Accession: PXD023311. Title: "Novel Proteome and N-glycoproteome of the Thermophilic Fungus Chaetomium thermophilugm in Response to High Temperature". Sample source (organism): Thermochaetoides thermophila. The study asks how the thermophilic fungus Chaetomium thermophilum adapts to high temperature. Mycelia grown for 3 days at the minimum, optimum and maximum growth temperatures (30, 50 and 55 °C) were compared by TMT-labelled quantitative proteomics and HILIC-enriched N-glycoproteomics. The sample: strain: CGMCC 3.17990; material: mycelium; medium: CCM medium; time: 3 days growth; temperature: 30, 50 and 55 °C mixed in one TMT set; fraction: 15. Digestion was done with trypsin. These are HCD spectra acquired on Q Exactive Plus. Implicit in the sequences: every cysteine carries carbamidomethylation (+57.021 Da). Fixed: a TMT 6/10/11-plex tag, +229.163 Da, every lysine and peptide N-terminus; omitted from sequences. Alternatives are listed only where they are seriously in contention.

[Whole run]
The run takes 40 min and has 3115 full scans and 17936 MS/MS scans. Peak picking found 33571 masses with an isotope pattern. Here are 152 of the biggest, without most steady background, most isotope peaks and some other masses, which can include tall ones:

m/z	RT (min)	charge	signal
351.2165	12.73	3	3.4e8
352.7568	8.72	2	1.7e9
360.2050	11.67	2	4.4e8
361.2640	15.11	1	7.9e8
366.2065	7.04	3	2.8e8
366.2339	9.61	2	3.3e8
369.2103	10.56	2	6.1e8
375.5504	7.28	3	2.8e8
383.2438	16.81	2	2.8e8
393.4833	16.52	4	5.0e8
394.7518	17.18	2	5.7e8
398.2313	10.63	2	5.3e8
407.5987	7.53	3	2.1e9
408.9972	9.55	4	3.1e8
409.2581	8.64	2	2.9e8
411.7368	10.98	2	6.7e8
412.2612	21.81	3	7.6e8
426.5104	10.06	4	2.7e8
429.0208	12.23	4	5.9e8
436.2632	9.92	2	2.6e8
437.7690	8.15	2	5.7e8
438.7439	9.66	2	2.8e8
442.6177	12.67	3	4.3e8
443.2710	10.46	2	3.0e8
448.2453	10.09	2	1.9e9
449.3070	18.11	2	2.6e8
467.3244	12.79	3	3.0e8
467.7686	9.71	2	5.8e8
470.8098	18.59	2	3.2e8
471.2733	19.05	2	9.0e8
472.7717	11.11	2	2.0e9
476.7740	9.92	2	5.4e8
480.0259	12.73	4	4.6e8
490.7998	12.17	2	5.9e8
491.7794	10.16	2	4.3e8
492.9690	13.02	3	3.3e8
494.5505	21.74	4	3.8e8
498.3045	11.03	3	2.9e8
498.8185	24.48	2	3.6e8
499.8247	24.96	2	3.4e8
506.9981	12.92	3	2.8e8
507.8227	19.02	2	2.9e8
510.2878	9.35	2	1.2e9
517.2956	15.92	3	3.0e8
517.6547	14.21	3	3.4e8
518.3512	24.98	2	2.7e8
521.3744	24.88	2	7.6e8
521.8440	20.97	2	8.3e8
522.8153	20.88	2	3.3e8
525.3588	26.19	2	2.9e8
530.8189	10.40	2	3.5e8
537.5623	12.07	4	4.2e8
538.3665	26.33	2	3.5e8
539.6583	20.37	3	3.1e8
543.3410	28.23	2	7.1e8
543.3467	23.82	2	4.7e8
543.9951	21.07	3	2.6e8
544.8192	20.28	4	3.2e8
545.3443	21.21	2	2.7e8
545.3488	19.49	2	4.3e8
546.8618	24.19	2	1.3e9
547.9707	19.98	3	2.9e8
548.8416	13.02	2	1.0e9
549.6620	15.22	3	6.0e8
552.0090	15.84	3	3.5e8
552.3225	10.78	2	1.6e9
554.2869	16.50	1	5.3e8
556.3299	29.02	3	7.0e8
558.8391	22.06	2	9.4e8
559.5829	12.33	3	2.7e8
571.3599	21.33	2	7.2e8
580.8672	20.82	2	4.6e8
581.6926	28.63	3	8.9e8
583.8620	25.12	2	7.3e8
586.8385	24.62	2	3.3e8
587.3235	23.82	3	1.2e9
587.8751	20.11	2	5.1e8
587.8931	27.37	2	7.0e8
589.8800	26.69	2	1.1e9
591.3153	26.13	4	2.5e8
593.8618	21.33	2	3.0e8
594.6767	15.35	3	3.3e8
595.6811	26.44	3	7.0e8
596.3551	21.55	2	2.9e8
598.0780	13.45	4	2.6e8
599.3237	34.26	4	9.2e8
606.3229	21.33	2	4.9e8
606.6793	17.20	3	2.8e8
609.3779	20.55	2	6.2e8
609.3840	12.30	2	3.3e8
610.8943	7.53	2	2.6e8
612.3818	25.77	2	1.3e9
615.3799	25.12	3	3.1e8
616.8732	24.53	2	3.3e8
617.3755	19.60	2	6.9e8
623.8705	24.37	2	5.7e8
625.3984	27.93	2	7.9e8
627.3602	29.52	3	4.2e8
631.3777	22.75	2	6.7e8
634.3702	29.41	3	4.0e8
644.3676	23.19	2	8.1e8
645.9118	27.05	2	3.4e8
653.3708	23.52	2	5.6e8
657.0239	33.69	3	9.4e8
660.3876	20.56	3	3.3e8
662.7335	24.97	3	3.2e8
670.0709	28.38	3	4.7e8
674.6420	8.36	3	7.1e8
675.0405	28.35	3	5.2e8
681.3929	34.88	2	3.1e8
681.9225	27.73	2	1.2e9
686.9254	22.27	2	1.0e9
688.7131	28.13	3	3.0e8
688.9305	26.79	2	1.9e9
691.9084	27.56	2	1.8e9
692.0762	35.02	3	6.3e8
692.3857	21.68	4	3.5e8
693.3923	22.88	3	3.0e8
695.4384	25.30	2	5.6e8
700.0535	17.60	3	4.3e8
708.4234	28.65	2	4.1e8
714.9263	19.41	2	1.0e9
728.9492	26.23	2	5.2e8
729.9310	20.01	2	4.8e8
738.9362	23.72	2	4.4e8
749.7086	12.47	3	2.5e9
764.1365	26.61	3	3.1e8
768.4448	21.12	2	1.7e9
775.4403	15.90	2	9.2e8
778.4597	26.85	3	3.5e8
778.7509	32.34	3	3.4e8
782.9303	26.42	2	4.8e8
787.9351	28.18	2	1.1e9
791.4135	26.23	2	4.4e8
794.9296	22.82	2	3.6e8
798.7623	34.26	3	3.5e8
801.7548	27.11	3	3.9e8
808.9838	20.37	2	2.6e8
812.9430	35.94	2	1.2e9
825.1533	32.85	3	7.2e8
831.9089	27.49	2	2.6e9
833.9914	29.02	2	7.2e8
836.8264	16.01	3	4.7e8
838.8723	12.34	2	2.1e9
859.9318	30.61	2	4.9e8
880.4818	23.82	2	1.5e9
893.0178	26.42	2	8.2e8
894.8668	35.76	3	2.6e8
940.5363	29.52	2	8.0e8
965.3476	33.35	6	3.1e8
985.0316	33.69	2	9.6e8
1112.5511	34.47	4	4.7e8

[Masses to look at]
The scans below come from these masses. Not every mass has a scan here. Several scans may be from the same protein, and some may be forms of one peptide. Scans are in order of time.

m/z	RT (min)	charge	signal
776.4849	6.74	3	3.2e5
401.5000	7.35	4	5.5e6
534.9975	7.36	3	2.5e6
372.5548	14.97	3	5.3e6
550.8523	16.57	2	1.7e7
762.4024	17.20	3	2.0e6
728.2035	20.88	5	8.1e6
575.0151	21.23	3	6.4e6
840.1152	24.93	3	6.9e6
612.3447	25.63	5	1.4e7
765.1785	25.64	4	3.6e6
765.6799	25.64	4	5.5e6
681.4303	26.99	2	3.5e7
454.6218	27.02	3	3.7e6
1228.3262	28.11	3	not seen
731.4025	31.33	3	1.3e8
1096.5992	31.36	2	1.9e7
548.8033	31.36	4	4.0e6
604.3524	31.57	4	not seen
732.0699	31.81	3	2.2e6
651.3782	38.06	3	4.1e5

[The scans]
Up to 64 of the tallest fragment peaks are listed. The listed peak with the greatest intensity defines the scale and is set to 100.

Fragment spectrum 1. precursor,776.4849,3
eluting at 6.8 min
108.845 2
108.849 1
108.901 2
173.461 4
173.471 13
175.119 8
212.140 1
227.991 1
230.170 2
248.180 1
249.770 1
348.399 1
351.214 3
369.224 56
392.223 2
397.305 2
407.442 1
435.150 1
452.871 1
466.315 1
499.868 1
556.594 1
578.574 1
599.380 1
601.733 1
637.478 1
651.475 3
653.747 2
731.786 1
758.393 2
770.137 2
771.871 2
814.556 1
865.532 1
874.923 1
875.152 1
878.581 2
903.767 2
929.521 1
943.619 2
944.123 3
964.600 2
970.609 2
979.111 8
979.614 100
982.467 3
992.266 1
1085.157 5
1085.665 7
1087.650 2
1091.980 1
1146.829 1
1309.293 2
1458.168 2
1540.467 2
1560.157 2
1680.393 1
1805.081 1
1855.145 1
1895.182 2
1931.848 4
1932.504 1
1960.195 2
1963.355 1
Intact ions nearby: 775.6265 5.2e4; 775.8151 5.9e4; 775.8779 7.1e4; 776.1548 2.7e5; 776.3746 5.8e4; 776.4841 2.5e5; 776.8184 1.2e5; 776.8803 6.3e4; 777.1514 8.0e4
Best candidate: KKKPTQQSDPPR as its M+1 isotope [65%]
From: Methionine aminopeptidase 2 (CTHT_0063100, G0SEA9, Chaetomium thermophilum), if the peptide is right
Annotated peaks:
- y1, 175.119
- tag ion, 230.170
- y3-H2O, 351.214
- y3, 369.224
- b3²⁺, 651.475
- b6²⁺, 814.556
- b7²⁺, 878.581
- b9-H2O²⁺, 970.609
- b9²⁺, 979.614

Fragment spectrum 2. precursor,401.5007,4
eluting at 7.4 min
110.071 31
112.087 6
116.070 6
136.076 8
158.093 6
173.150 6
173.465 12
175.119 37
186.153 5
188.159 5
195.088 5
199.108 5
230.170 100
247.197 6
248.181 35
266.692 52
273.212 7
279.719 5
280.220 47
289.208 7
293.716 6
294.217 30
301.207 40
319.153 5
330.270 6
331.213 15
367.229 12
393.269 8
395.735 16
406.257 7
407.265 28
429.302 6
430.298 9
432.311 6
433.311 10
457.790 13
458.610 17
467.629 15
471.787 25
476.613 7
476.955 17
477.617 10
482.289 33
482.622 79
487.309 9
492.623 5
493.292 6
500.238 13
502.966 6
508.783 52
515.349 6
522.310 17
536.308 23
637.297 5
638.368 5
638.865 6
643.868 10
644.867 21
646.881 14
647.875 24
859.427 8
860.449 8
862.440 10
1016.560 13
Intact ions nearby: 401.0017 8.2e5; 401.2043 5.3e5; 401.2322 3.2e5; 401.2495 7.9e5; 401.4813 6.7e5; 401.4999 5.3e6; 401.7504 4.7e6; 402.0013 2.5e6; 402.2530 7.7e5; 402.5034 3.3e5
Best candidate: KPEEEKR [98%]
From: Rhomboid family membrane protein (CTHT_0066470, G0SGI7, Chaetomium thermophilum)
Annotated peaks:
- imm. R-NH3, 112.087
- y1-NH3, 158.093
- y1, 175.119
- tag ion, 230.170
- y2²⁺, 266.692
- b1²⁺, 294.217
- y3²⁺, 331.213
- y4²⁺, 395.735
- b3²⁺, 407.265
- b4²⁺, 471.787
- y6²⁺, 508.783
- y2-NH3, 515.349
- b5²⁺, 536.308
- y6, 1016.560

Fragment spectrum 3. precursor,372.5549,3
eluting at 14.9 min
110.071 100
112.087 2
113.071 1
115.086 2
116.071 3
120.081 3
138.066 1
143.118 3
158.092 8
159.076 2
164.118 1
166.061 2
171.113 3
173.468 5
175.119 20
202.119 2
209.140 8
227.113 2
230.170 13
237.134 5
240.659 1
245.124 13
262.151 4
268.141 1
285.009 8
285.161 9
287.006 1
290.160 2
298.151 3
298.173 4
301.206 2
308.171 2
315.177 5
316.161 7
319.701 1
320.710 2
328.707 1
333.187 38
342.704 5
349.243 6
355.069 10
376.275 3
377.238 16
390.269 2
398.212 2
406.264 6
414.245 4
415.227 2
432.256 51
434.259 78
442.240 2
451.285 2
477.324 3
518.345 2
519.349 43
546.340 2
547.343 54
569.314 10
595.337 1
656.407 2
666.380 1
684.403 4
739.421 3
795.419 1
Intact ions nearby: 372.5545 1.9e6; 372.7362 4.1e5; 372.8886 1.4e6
Best candidate: FGIHVASR [99%]
From: Uncharacterized protein (CTHT_0039320, G0S3Y5, Chaetomium thermophilum)
Annotated peaks:
- imm. H, 110.071
- imm. R-NH3, 112.087
- imm. F, 120.081
- internal GI-CO, 143.118
- y1-NH3, 158.092
- internal AS, 159.076
- internal GI, 171.113
- y1, 175.119
- internal HV-CO, 209.140
- tag ion, 230.170
- internal HV, 237.134
- y2-NH3, 245.124
- y2, 262.151
- y5²⁺, 285.161
- internal GIH, 308.171
- y3-H2O, 315.177
- y3-NH3, 316.161
- y3, 333.187
- b4²⁺, 342.704
- a1, 349.243
- b1, 377.238
- a2, 406.264
- y4-H2O, 414.245
- y4-NH3, 415.227
- y4, 432.256
- b2, 434.259
- a3, 519.349
- b3, 547.343
- y5, 569.314
- a4, 656.407
- b4, 684.403
- y7, 739.421

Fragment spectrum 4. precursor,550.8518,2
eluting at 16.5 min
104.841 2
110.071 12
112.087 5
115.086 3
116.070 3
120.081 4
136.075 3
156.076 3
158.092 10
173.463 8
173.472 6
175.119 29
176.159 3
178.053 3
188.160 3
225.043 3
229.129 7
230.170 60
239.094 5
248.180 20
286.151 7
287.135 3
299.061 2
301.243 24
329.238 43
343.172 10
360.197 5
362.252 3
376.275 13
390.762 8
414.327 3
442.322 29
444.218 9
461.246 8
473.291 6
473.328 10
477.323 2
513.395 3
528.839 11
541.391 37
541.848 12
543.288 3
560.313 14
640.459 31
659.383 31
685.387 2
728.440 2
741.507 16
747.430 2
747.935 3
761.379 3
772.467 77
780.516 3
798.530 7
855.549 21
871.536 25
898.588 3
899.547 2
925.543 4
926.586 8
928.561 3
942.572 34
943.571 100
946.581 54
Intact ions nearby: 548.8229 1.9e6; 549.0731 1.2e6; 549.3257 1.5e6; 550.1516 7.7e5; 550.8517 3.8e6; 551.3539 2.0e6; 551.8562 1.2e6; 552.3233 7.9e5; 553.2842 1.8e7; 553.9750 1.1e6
Best candidate: VIVVTGGAR [99%]
From: D-arabinitol dehydrogenase-like protein (CTHT_0013330, G0S1E7, Chaetomium thermophilum)
Annotated peaks:
- imm. R-NH3, 112.087
- y1-NH3, 158.092
- y1, 175.119
- y2-NH3, 229.129
- tag ion, 230.170
- y3-NH3, 286.151
- internal TGGA, 287.135
- a1, 301.243
- b1, 329.238
- y4-NH3, 343.172
- y4, 360.197
- a2, 414.327
- b2, 442.322
- y5-NH3, 444.218
- y5, 461.246
- a3, 513.395
- b3, 541.391
- precursor-H2O²⁺, 541.848
- y6-NH3, 543.288
- y6, 560.313
- b4, 640.459
- y7, 659.383
- b5, 741.507
- y8, 772.467
- b6-H2O, 780.516
- b6, 798.530
- b7, 855.549
- a8, 898.588
- b8, 926.586

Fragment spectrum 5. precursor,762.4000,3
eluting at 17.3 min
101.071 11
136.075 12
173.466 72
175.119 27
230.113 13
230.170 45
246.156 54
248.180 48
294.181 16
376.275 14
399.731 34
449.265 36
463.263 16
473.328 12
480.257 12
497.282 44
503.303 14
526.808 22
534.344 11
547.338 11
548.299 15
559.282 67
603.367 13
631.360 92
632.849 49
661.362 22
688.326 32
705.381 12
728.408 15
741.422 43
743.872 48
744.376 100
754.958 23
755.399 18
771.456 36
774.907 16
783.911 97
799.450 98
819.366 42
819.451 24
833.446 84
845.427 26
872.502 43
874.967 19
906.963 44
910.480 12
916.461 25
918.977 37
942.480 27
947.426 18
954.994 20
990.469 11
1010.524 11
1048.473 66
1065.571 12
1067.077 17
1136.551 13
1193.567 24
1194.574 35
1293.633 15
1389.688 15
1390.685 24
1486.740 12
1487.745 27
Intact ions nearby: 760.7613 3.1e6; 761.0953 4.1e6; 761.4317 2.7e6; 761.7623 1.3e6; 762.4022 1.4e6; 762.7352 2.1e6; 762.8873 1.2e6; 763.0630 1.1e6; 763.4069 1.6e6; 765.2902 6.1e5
Best candidate: ATTQPAPPVGGYAGYQPPAGR [99%]
From: CID domain-containing protein (CTHT_0008420, G0S018, Chaetomium thermophilum)
Annotated peaks:
- imm. Q, 101.071
- imm. Y, 136.075
- y1, 175.119
- tag ion, 230.170
- internal PPV, 294.181
- y5-NH3, 480.257
- y5, 497.282
- b3, 503.303
- a4, 603.367
- b4, 631.360
- b5, 728.408
- y15²⁺, 743.872
- a6, 771.456
- b6, 799.450
- y8, 845.427
- y9, 916.461
- y19²⁺, 942.480
- y11, 1136.551
- y12, 1193.567
- y12 M+1, 1194.574
- y14, 1389.688
- y14 M+1, 1390.685
- y15, 1486.740

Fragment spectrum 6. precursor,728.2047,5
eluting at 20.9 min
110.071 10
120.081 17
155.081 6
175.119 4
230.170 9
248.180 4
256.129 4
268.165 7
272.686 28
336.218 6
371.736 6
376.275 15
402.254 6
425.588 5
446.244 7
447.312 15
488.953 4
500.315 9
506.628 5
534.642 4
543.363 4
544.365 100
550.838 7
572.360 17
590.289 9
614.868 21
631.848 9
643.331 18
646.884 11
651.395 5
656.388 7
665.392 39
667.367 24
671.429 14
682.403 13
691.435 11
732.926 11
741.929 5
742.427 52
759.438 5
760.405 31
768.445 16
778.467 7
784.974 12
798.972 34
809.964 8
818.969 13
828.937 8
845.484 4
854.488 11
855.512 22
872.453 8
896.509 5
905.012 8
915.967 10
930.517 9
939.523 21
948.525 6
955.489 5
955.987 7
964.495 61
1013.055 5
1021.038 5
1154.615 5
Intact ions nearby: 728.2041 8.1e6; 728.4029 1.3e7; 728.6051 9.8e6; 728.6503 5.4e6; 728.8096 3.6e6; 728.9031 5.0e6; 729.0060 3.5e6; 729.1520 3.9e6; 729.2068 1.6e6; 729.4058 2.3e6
Best candidate: TDKPVTQTPGLLPSSHWASLKDETANR [99%]
From: Methyltransferase-like protein (CTHT_0029030, G0S816, Chaetomium thermophilum)
Annotated peaks:
- imm. H, 110.071
- internal PG, 155.081
- y1, 175.119
- tag ion, 230.170
- internal TPG, 256.129
- internal PGL, 268.165
- b3²⁺, 402.254
- b2, 446.244
- b5²⁺, 500.315
- b6²⁺, 550.838
- y5, 590.289
- b7²⁺, 614.868
- y9²⁺, 631.848
- y15³⁺, 643.331
- b8-H2O²⁺, 656.388
- b8²⁺, 665.392
- y10²⁺, 667.367
- b10²⁺, 742.427
- y11²⁺, 760.405
- b11²⁺, 798.972
- y12²⁺, 828.937
- b12²⁺, 855.512
- y13²⁺, 872.453
- y14²⁺, 915.967
- y15-H2O²⁺, 955.489
- y15-NH3²⁺, 955.987
- y15²⁺, 964.495
- y16²⁺, 1021.038
- y19²⁺, 1154.615

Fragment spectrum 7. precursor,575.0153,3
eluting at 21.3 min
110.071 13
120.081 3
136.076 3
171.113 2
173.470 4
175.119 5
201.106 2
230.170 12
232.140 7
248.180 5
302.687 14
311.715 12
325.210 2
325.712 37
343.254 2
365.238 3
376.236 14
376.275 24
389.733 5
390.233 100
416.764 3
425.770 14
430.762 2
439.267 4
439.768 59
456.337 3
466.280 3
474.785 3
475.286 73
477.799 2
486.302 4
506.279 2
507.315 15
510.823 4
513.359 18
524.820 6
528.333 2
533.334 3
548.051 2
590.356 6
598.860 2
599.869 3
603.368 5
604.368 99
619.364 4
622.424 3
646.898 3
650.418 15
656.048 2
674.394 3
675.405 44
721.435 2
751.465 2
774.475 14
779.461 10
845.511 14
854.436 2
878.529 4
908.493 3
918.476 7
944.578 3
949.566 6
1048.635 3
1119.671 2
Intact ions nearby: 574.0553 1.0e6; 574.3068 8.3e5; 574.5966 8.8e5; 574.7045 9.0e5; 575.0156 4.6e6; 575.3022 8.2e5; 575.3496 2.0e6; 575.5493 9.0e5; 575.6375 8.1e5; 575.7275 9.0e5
Best candidate: LLGHEVAVAPMK [99%]
From: Eliminates the production of nonsense-containing-like protein (CTHT_0062910, G0SE91, Chaetomium thermophilum)
Annotated peaks:
- imm. H, 110.071
- internal LG, 171.113
- tag ion, 230.170
- y3²⁺, 302.687
- b4²⁺, 325.712
- b1, 343.254
- y1, 376.275
- b5²⁺, 390.233
- b6-H2O²⁺, 430.762
- b6²⁺, 439.768
- b2, 456.337
- b7-H2O²⁺, 466.280
- b7²⁺, 475.286
- y2, 507.315
- b3, 513.359
- b8²⁺, 524.820
- y3, 604.368
- a4, 622.424
- b4, 650.418
- y4, 675.405
- a5, 751.465
- y5, 774.475
- b5, 779.461
- y6, 845.511
- b6, 878.529
- y7, 944.578
- b7, 949.566
- b8, 1048.635
- b9, 1119.671

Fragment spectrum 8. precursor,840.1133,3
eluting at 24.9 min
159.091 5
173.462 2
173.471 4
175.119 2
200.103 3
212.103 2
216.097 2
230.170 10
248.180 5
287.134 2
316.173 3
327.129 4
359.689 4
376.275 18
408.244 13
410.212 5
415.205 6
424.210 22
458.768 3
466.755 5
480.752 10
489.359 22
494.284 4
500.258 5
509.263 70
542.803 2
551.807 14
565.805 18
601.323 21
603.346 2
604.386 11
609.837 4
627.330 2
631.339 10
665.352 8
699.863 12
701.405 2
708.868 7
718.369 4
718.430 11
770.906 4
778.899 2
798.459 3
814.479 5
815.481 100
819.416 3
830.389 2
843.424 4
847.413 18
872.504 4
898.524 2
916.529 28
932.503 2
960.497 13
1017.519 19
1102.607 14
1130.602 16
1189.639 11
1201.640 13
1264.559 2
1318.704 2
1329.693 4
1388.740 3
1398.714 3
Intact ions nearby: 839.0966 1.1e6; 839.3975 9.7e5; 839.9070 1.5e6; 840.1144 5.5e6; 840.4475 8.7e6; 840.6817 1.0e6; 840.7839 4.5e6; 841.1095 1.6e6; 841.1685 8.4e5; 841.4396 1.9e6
Best candidate: TYHSEIGIAQSWTPNDLK [99%]
From: Methyltransferase-like protein (CTHT_0029030, G0S816, Chaetomium thermophilum)
Annotated peaks:
- imm. W, 159.091
- internal AQ, 200.103
- internal PN, 212.103
- internal QS, 216.097
- tag ion, 230.170
- internal AQS, 287.134
- b3²⁺, 316.173
- internal PND, 327.129
- b4²⁺, 359.689
- y1, 376.275
- y5²⁺, 408.244
- b5-H2O²⁺, 415.205
- b5²⁺, 424.210
- y6²⁺, 458.768
- b6²⁺, 480.752
- y2, 489.359
- b2, 494.284
- b7-H2O²⁺, 500.258
- b7²⁺, 509.263
- y7-H2O²⁺, 542.803
- y7²⁺, 551.807
- b8²⁺, 565.805
- b9²⁺, 601.323
- a3, 603.346
- y3, 604.386
- b3, 631.339
- b10²⁺, 665.352
- b11-H2O²⁺, 699.863
- y4-NH3, 701.405
- b11²⁺, 708.868
- b4, 718.369
- y4, 718.430
- y5-NH3, 798.459
- y5, 815.481
- a5, 819.416
- b13-H2O²⁺, 843.424
- b5, 847.413
- y6-H2O, 898.524
- y6, 916.529
- a6, 932.503
- b6, 960.497
- b7, 1017.519
- y7, 1102.607
- b8, 1130.602
- y8, 1189.639
- b9, 1201.640
- b10, 1329.693
- y10, 1388.740
- b11-H2O, 1398.714

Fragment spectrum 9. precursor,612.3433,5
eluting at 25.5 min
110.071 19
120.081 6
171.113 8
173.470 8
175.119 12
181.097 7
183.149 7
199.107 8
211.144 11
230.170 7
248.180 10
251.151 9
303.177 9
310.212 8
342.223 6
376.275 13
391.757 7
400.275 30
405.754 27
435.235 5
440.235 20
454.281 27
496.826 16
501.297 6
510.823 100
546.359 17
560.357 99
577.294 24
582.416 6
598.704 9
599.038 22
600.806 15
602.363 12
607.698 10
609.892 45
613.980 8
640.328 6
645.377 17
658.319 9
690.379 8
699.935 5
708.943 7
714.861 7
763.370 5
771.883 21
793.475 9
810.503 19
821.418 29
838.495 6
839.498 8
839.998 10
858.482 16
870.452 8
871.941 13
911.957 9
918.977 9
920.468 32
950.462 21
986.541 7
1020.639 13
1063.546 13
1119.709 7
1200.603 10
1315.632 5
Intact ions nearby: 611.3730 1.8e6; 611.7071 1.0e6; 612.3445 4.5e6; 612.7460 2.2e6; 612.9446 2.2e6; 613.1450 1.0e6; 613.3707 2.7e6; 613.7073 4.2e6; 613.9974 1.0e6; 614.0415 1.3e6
Best candidate: RDPLVPLVVPTVNLDHLEMIHHQR [99%]
From: Aspartate-semialdehyde dehydrogenase (CTHT_0014710, G0S1T1, Chaetomium thermophilum)
Annotated peaks:
- imm. H, 110.071
- internal PT-CO, 171.113
- y1, 175.119
- internal PT-H2O, 181.097
- internal PL-CO, 183.149
- internal PT, 199.107
- internal PL, 211.144
- tag ion, 230.170
- b2²⁺, 251.151
- y2, 303.177
- internal PLV, 310.212
- b5²⁺, 405.754
- y3, 440.235
- b6²⁺, 454.281
- b2, 501.297
- b7²⁺, 510.823
- b8²⁺, 560.357
- y4, 577.294
- y9²⁺, 600.806
- b9²⁺, 609.892
- y15³⁺, 613.980
- internal PTVNLD, 640.328
- y10²⁺, 658.319
- y5, 690.379
- b11-H2O²⁺, 699.935
- b11²⁺, 708.943
- y11²⁺, 714.861
- y12-NH3²⁺, 763.370
- y12²⁺, 771.883
- b5-NH3, 793.475
- b5, 810.503
- y6, 821.418
- y14²⁺, 871.941
- y15-NH3²⁺, 911.957
- y15²⁺, 920.468
- y7, 950.462
- b7, 1020.639
- y8, 1063.546
- b8, 1119.709
- y9, 1200.603
- y10, 1315.632

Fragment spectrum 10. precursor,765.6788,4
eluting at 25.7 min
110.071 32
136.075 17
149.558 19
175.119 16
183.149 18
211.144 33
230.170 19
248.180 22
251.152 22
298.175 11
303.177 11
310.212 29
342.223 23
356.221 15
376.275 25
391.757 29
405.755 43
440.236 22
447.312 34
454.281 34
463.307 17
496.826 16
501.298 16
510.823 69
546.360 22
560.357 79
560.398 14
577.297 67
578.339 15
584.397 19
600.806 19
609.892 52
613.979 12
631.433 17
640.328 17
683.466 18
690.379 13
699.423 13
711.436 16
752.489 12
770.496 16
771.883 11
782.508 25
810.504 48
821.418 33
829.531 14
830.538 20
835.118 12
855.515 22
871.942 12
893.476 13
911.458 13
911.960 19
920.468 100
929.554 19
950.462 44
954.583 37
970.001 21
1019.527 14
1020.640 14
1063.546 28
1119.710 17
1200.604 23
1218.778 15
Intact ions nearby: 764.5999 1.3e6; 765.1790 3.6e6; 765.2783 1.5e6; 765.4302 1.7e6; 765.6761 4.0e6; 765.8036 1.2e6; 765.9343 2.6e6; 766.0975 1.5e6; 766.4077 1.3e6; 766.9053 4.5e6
Best candidate: RDPLVPLVVPTVNLDHLEMIHHQR as its M+2 isotope [99%]
From: Aspartate-semialdehyde dehydrogenase (CTHT_0014710, G0S1T1, Chaetomium thermophilum)
Annotated peaks:
- imm. H, 110.071
- y1, 175.119
- internal PL-CO, 183.149
- internal PL, 211.144
- tag ion, 230.170
- b2²⁺, 251.152
- internal VPT, 298.175
- y2, 303.177
- internal PLV, 310.212
- b4²⁺, 356.221
- b5²⁺, 405.755
- y3, 440.236
- b6²⁺, 454.281
- b2, 501.298
- b7²⁺, 510.823
- b8²⁺, 560.357
- y4, 577.297
- y9²⁺, 600.806
- b9²⁺, 609.892
- y15³⁺, 613.979
- internal PTVNLD, 640.328
- y5, 690.379
- b4, 711.436
- y12²⁺, 771.883
- a5, 782.508
- b5, 810.504
- y6, 821.418
- y14²⁺, 871.942
- y15-H2O²⁺, 911.458
- y15-NH3²⁺, 911.960
- y15²⁺, 920.468
- b15²⁺, 929.554
- y7, 950.462
- y16²⁺, 970.001
- y17²⁺, 1019.527
- b7, 1020.640
- y8, 1063.546
- b8, 1119.710
- y9, 1200.604
- b9, 1218.778

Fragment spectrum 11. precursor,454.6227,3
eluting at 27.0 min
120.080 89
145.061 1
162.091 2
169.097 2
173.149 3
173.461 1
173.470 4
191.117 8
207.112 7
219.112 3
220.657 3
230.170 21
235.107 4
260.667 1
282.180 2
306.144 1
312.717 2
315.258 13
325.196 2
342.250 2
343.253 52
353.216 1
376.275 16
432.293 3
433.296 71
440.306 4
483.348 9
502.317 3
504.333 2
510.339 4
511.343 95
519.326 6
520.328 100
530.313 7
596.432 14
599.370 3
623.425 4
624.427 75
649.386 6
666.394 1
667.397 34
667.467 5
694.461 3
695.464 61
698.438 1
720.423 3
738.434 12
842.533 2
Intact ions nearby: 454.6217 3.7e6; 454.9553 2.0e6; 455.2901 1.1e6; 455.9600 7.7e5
Best candidate: IPAIAFSGK [99%]
From: Acid phosphatase-like protein (CTHT_0072020, G0SFT1, Chaetomium thermophilum)
Annotated peaks:
- imm. F, 120.080
- internal SG, 145.061
- internal PA, 169.097
- internal AF-CO, 191.117
- internal FS-CO, 207.112
- internal AF, 219.112
- tag ion, 230.170
- internal FS, 235.107
- y3²⁺, 260.667
- internal PAI, 282.180
- internal AFS, 306.144
- a1, 315.258
- y4-H2O²⁺, 325.196
- b1, 343.253
- internal PAIA, 353.216
- y1, 376.275
- y2, 433.296
- b2, 440.306
- a3, 483.348
- y3-H2O, 502.317
- b3, 511.343
- y3, 520.328
- a4, 596.432
- b4, 624.427
- y4-H2O, 649.386
- y4, 667.397
- a5, 667.467
- b5, 695.464
- y5-H2O, 720.423
- y5, 738.434
- b6, 842.533

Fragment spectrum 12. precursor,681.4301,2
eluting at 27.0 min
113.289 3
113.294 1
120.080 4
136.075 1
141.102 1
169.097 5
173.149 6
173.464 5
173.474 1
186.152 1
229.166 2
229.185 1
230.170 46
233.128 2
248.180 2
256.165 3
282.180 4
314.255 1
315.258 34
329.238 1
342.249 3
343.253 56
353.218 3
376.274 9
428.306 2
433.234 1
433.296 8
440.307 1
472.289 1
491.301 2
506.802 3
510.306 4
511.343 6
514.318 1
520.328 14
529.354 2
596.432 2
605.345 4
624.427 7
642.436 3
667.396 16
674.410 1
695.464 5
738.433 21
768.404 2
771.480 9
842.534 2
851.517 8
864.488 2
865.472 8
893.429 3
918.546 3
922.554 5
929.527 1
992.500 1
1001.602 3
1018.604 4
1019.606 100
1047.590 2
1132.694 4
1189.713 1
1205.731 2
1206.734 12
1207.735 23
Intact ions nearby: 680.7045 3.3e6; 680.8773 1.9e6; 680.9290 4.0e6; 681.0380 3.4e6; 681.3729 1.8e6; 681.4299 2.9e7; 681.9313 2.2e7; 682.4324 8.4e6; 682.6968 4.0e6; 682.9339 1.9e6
The same neutral mass as scan 11, at another charge and at about the same time. Recurring here: that scan's b4, b5, b6, y1, y2, y3, y4 and y5.
Best candidate: IPAIAFSGK [99%]
From: Acid phosphatase-like protein (CTHT_0072020, G0SFT1, Chaetomium thermophilum)
Annotated peaks:
- imm. F, 120.080
- internal PA-CO, 141.102
- internal PA, 169.097
- tag ion, 230.170
- internal AIA, 256.165
- internal PAI, 282.180
- a1, 315.258
- b1, 343.253
- internal PAIA, 353.218
- y1, 376.274
- y2, 433.296
- b2, 440.307
- y8²⁺, 510.306
- b3, 511.343
- y3, 520.328
- a4, 596.432
- b4, 624.427
- y4, 667.396
- b5, 695.464
- y5, 738.433
- b6, 842.534
- y6, 851.517
- y7, 922.554
- y8-H2O, 1001.602
- y8, 1019.606
Probably co-isolated: VVTIEFEQPYNDK (3+), giving b2 428.306, y2 491.301, b3 529.354, y3 605.345, b4 642.436, y4 768.404, b5 771.480, b6 918.546, b7 1047.590

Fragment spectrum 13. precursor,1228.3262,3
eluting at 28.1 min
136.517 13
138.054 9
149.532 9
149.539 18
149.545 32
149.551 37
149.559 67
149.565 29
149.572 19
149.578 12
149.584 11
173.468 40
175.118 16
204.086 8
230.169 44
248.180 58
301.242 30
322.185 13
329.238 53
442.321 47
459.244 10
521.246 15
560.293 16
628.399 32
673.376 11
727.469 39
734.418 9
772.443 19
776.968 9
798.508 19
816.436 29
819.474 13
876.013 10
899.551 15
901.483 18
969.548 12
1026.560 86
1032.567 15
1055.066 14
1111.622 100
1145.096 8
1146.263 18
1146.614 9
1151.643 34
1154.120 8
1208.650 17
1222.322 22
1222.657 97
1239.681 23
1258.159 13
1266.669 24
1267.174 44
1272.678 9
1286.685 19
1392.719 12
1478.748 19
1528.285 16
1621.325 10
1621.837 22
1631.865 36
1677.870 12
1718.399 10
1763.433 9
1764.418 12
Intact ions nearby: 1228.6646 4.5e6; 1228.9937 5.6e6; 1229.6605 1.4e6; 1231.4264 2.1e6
Best candidate: unknown

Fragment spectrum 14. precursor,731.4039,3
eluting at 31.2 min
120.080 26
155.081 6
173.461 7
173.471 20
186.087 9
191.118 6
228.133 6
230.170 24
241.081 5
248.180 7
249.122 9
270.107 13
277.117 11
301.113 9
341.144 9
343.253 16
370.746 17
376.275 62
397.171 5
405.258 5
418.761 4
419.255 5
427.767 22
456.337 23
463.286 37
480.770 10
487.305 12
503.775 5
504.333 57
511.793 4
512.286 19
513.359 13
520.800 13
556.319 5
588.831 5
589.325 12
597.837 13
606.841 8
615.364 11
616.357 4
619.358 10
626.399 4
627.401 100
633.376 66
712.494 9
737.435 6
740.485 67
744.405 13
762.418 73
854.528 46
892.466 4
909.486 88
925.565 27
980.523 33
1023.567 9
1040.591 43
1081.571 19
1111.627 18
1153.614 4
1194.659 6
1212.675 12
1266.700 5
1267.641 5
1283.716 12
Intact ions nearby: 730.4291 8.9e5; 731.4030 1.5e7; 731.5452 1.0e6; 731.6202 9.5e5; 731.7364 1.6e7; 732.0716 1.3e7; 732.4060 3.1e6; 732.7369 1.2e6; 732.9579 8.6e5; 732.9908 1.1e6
Best candidate: ILGNLNADATAFEEQK [99%]
From: Aspartate-semialdehyde dehydrogenase (CTHT_0014710, G0S1T1, Chaetomium thermophilum)
Annotated peaks:
- imm. F, 120.080
- internal NA, 186.087
- internal NL, 228.133
- tag ion, 230.170
- internal FE-CO, 249.122
- internal FE, 277.117
- internal NAD, 301.113
- b1, 343.253
- y1, 376.275
- b2, 456.337
- y2-NH3, 487.305
- y2, 504.333
- b3, 513.359
- y3-H2O, 615.364
- b4, 627.401
- y3, 633.376
- a5, 712.494
- b5, 740.485
- y4-H2O, 744.405
- y4, 762.418
- b6, 854.528
- y5-NH3, 892.466
- y5, 909.486
- b7, 925.565
- y6, 980.523
- b8-NH3, 1023.567
- b8, 1040.591
- y7, 1081.571
- b9, 1111.627
- b10-H2O, 1194.659
- b10, 1212.675
- y9, 1267.641
- b11, 1283.716

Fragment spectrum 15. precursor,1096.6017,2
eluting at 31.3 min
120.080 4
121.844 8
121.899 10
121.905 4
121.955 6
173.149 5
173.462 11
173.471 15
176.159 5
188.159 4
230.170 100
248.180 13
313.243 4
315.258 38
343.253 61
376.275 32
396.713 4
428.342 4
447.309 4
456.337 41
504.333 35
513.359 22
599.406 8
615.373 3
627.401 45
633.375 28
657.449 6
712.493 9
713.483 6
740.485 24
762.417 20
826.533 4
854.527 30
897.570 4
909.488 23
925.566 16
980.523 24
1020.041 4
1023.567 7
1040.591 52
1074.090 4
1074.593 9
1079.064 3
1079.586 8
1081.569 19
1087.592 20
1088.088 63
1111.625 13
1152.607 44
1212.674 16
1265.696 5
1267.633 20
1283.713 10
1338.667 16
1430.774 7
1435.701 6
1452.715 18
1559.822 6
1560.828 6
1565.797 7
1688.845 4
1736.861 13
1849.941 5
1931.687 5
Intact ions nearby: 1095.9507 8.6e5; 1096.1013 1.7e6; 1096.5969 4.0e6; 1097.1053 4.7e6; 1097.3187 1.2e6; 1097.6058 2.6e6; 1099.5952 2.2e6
The same neutral mass as scan 14, in a different charge state and at about the same time. The peaks in common include scan 14's y1, y2, y3, y4, y5, y6, y7 and y9.
Best candidate: ILGNLNADATAFEEQK [99%]
From: Aspartate-semialdehyde dehydrogenase (CTHT_0014710, G0S1T1, Chaetomium thermophilum)
Annotated peaks:
- imm. F, 120.080
- tag ion, 230.170
- a1, 315.258
- b1, 343.253
- y1, 376.275
- a2, 428.342
- b2, 456.337
- y2, 504.333
- b3, 513.359
- a4, 599.406
- b4, 627.401
- y3, 633.375
- a5, 712.493
- b5, 740.485
- y4, 762.417
- a6, 826.533
- b6, 854.527
- a7, 897.570
- y5, 909.488
- b7, 925.566
- y6, 980.523
- b8-NH3, 1023.567
- b8, 1040.591
- y7, 1081.569
- precursor-H2O²⁺, 1087.592
- precursor-NH3²⁺, 1088.088
- b9, 1111.625
- y8, 1152.607
- b10, 1212.674
- b11-H2O, 1265.696
- y9, 1267.633
- b11, 1283.713
- y10, 1338.667
- b12, 1430.774
- y11, 1452.715
- b13, 1559.822
- b13 M+1, 1560.828
- y12, 1565.797
- y14, 1736.861
- y15, 1849.941

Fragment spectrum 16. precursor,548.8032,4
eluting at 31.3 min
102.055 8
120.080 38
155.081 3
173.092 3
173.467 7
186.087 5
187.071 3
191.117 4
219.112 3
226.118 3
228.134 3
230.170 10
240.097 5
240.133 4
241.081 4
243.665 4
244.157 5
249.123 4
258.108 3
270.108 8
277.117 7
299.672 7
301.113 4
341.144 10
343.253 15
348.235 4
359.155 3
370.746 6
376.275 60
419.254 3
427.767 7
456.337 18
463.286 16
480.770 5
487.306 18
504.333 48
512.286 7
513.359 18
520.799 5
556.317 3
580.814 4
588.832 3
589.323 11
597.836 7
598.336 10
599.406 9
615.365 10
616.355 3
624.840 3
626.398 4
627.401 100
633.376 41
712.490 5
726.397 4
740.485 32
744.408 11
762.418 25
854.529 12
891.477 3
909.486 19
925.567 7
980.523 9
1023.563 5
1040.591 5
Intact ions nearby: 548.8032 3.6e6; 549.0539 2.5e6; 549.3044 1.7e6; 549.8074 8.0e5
Same neutral mass as scan 15, at another charge and at about the same time. The peaks in common include scan 15's b7, b8, y1, y2, y3, y4, y5 and y6.
Best candidate: ILGNLNADATAFEEQK [99%]
From: Aspartate-semialdehyde dehydrogenase (CTHT_0014710, G0S1T1, Chaetomium thermophilum)
Annotated peaks:
- imm. E, 102.055
- imm. F, 120.080
- internal AT-H2O, 155.081
- internal AT, 173.092
- internal NA, 186.087
- internal AD, 187.071
- internal AF-CO, 191.117
- internal AF, 219.112
- internal NL, 228.134
- tag ion, 230.170
- internal EQ-H2O, 240.097
- y2-NH3²⁺, 244.157
- internal FE-CO, 249.123
- internal EQ, 258.108
- internal FE, 277.117
- internal NAD, 301.113
- b1, 343.253
- internal ADAT, 359.155
- y1, 376.275
- b2, 456.337
- y2-NH3, 487.306
- y2, 504.333
- b3, 513.359
- a4, 599.406
- y3-H2O, 615.365
- y3-NH3, 616.355
- b4, 627.401
- y3, 633.376
- a5, 712.490
- b5, 740.485
- y4-H2O, 744.408
- y4, 762.418
- b6, 854.529
- y5-H2O, 891.477
- y5, 909.486
- b7, 925.567
- y6, 980.523
- b8-NH3, 1023.563
- b8, 1040.591

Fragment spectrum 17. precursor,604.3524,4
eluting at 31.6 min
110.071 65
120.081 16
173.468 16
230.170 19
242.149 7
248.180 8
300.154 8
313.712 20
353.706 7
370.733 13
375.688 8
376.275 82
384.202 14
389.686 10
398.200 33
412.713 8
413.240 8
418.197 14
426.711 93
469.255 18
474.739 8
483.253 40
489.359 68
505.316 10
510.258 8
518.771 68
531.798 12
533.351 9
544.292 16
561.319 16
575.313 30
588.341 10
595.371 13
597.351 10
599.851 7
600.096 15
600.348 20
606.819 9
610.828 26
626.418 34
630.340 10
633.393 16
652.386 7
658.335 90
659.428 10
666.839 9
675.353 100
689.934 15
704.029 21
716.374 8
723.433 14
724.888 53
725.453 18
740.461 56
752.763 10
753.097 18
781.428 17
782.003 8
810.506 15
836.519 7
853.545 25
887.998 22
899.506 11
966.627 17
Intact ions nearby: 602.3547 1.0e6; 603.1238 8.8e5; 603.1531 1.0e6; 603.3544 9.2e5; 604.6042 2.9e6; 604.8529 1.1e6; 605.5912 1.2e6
Best candidate: ENANHGLAIAEVLINHIK [99%]
From: CID domain-containing protein (CTHT_0008420, G0S018, Chaetomium thermophilum)
Annotated peaks:
- imm. H, 110.071
- tag ion, 230.170
- internal GLA, 242.149
- internal AEV, 300.154
- y3²⁺, 313.712
- y4²⁺, 370.733
- y1, 376.275
- b5-NH3²⁺, 389.686
- b5²⁺, 398.200
- internal IAEV, 413.240
- b6-NH3²⁺, 418.197
- b6²⁺, 426.711
- b7-NH3²⁺, 474.739
- b7²⁺, 483.253
- y2, 489.359
- b8-NH3²⁺, 510.258
- b8²⁺, 518.771
- y7²⁺, 533.351
- b3, 544.292
- b9²⁺, 575.313
- precursor-H2O⁴⁺, 599.851
- precursor-NH3⁴⁺, 600.096
- precursor-NH3⁴⁺ M+1, 600.348
- b10²⁺, 610.828
- y3, 626.418
- a4, 630.340
- y9²⁺, 633.393
- b4, 658.335
- b11-NH3²⁺, 666.839
- b11²⁺, 675.353
- y10²⁺, 689.934
- b12-NH3²⁺, 716.374
- y4-NH3, 723.433
- b12²⁺, 724.888
- y11²⁺, 725.453
- y4, 740.461
- b13²⁺, 781.428
- y13²⁺, 810.506
- y5-NH3, 836.519
- y5, 853.545
- y6, 966.627

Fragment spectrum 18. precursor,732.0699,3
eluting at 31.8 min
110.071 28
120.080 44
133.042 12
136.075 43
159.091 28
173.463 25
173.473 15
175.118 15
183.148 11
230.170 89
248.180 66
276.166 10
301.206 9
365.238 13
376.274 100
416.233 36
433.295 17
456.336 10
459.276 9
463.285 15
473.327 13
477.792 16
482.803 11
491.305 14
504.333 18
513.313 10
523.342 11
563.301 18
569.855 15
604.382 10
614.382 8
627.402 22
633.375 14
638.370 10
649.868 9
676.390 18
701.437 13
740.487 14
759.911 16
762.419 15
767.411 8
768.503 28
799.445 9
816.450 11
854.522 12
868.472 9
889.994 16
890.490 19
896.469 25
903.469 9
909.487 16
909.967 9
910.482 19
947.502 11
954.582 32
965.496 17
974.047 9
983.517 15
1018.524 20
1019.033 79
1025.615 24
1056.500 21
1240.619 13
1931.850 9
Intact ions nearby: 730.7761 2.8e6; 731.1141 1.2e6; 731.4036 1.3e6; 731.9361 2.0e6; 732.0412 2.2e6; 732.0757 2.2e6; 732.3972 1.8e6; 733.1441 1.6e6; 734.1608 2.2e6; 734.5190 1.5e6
Best candidate: ILGNLNADATAFEEQK as its M+2 isotope [99%]
From: Aspartate-semialdehyde dehydrogenase (CTHT_0014710, G0S1T1, Chaetomium thermophilum)
Annotated peaks:
- imm. F, 120.080
- tag ion, 230.170
- y1, 376.274
- b2, 456.336
- y2, 504.333
- b4, 627.402
- y3, 633.375
- b5, 740.487
- y4, 762.419
- b6, 854.522
- y5, 909.487

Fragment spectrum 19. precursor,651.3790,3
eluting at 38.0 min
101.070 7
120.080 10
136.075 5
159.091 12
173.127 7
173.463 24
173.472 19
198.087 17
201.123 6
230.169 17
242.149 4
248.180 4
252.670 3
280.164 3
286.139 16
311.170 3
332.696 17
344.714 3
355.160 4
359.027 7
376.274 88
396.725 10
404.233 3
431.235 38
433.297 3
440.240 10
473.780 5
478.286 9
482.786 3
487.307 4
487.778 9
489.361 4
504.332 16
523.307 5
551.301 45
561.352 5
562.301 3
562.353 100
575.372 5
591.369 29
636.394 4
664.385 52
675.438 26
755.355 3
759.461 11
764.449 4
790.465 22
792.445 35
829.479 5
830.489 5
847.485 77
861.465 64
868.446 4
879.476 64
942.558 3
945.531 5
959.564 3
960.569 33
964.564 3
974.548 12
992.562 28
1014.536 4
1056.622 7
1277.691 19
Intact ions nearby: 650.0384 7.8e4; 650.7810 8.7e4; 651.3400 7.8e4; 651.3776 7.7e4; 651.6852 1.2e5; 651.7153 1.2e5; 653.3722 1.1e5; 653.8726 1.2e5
Best candidate: SSFLQSILGDLWK [99%]
From: Putative resistance protein (CTHT_0025910, G0S691, Chaetomium thermophilum)
Annotated peaks:
- imm. Q, 101.070
- imm. F, 120.080
- imm. W, 159.091
- internal SI-CO, 173.127
- internal SI, 201.123
- tag ion, 230.169
- internal LQ, 242.149
- internal LGD, 286.139
- y1, 376.274
- b2, 404.233
- a3, 523.307
- b3, 551.301
- y2, 562.353
- a4, 636.394
- b4, 664.385
- y3, 675.438
- a5, 764.449
- y4, 790.465
- b5, 792.445
- y5-H2O, 829.479
- y5, 847.485
- b6-H2O, 861.465
- b6, 879.476
- y6-H2O, 942.558
- y6, 960.569
- a7, 964.564
- b7-H2O, 974.548
- b7, 992.562
- y7-NH3, 1056.622
- b10, 1277.691
Probably co-isolated: TFLPAADCLLEMMILHLPSPVTAQK (5+), giving b2 478.286, y2 504.332, y3 575.372, b3 591.369, b5 759.461, y7 959.564

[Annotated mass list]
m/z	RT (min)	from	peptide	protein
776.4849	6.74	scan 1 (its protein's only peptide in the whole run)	KKKPTQQSDPPR as its M+1 isotope (uncertain)	Methionine aminopeptidase 2 (G0SEA9), if the peptide is right (rests on one peptide)
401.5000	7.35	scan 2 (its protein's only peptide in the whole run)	KPEEEKR	Rhomboid family membrane protein (G0SGI7) (rests on one peptide)
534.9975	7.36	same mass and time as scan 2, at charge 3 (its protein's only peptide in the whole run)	KPEEEKR	Rhomboid family membrane protein (G0SGI7) (rests on one peptide)
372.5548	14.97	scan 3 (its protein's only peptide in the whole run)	FGIHVASR	Uncharacterized protein (G0S3Y5) (rests on one peptide)
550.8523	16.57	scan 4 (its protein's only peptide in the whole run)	VIVVTGGAR	D-arabinitol dehydrogenase-like protein (G0S1E7) (rests on one peptide)
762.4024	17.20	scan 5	ATTQPAPPVGGYAGYQPPAGR	CID domain-containing protein (G0S018)
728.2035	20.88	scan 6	TDKPVTQTPGLLPSSHWASLKDETANR	Methyltransferase-like protein (G0S816)
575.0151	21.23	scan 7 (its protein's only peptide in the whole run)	LLGHEVAVAPMK	Eliminates the production of nonsense-containing-like protein (G0SE91) (rests on one peptide)
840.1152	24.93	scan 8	TYHSEIGIAQSWTPNDLK	Methyltransferase-like protein (G0S816)
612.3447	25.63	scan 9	RDPLVPLVVPTVNLDHLEMIHHQR	Aspartate-semialdehyde dehydrogenase (G0S1T1)
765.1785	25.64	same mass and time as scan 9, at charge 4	RDPLVPLVVPTVNLDHLEMIHHQR	Aspartate-semialdehyde dehydrogenase (G0S1T1)
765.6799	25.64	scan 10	RDPLVPLVVPTVNLDHLEMIHHQR as its M+2 isotope	Aspartate-semialdehyde dehydrogenase (G0S1T1)
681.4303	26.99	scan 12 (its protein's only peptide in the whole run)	IPAIAFSGK	Acid phosphatase-like protein (G0SFT1) (rests on one peptide)
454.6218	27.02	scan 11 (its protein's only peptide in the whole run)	IPAIAFSGK	Acid phosphatase-like protein (G0SFT1) (rests on one peptide)
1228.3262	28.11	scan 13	not assigned	-
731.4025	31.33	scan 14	ILGNLNADATAFEEQK	Aspartate-semialdehyde dehydrogenase (G0S1T1)
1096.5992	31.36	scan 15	ILGNLNADATAFEEQK	Aspartate-semialdehyde dehydrogenase (G0S1T1)
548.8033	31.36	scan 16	ILGNLNADATAFEEQK	Aspartate-semialdehyde dehydrogenase (G0S1T1)
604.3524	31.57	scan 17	ENANHGLAIAEVLINHIK	CID domain-containing protein (G0S018)
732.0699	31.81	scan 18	ILGNLNADATAFEEQK as its M+2 isotope	Aspartate-semialdehyde dehydrogenase (G0S1T1)
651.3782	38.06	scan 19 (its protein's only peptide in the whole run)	SSFLQSILGDLWK	Putative resistance protein (G0S691) (rests on one peptide)

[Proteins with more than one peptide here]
- Scans 5 and 17: 2 peptides of CID domain-containing protein (CTHT_0008420, G0S018, Chaetomium thermophilum). These scans cover residues 36-53 and 226-246 of its 781 residues.
- Scans 6 and 8: 2 peptides of Methyltransferase-like protein (CTHT_0029030, G0S816, Chaetomium thermophilum). These scans cover residues 9-35 and 70-87 of its 355 residues.
- Scans 9, 10, 14, 15, 16 and 18: 2 peptides of Aspartate-semialdehyde dehydrogenase (CTHT_0014710, G0S1T1, Chaetomium thermophilum). These scans cover residues 115-138 and 219-234 of its 362 residues.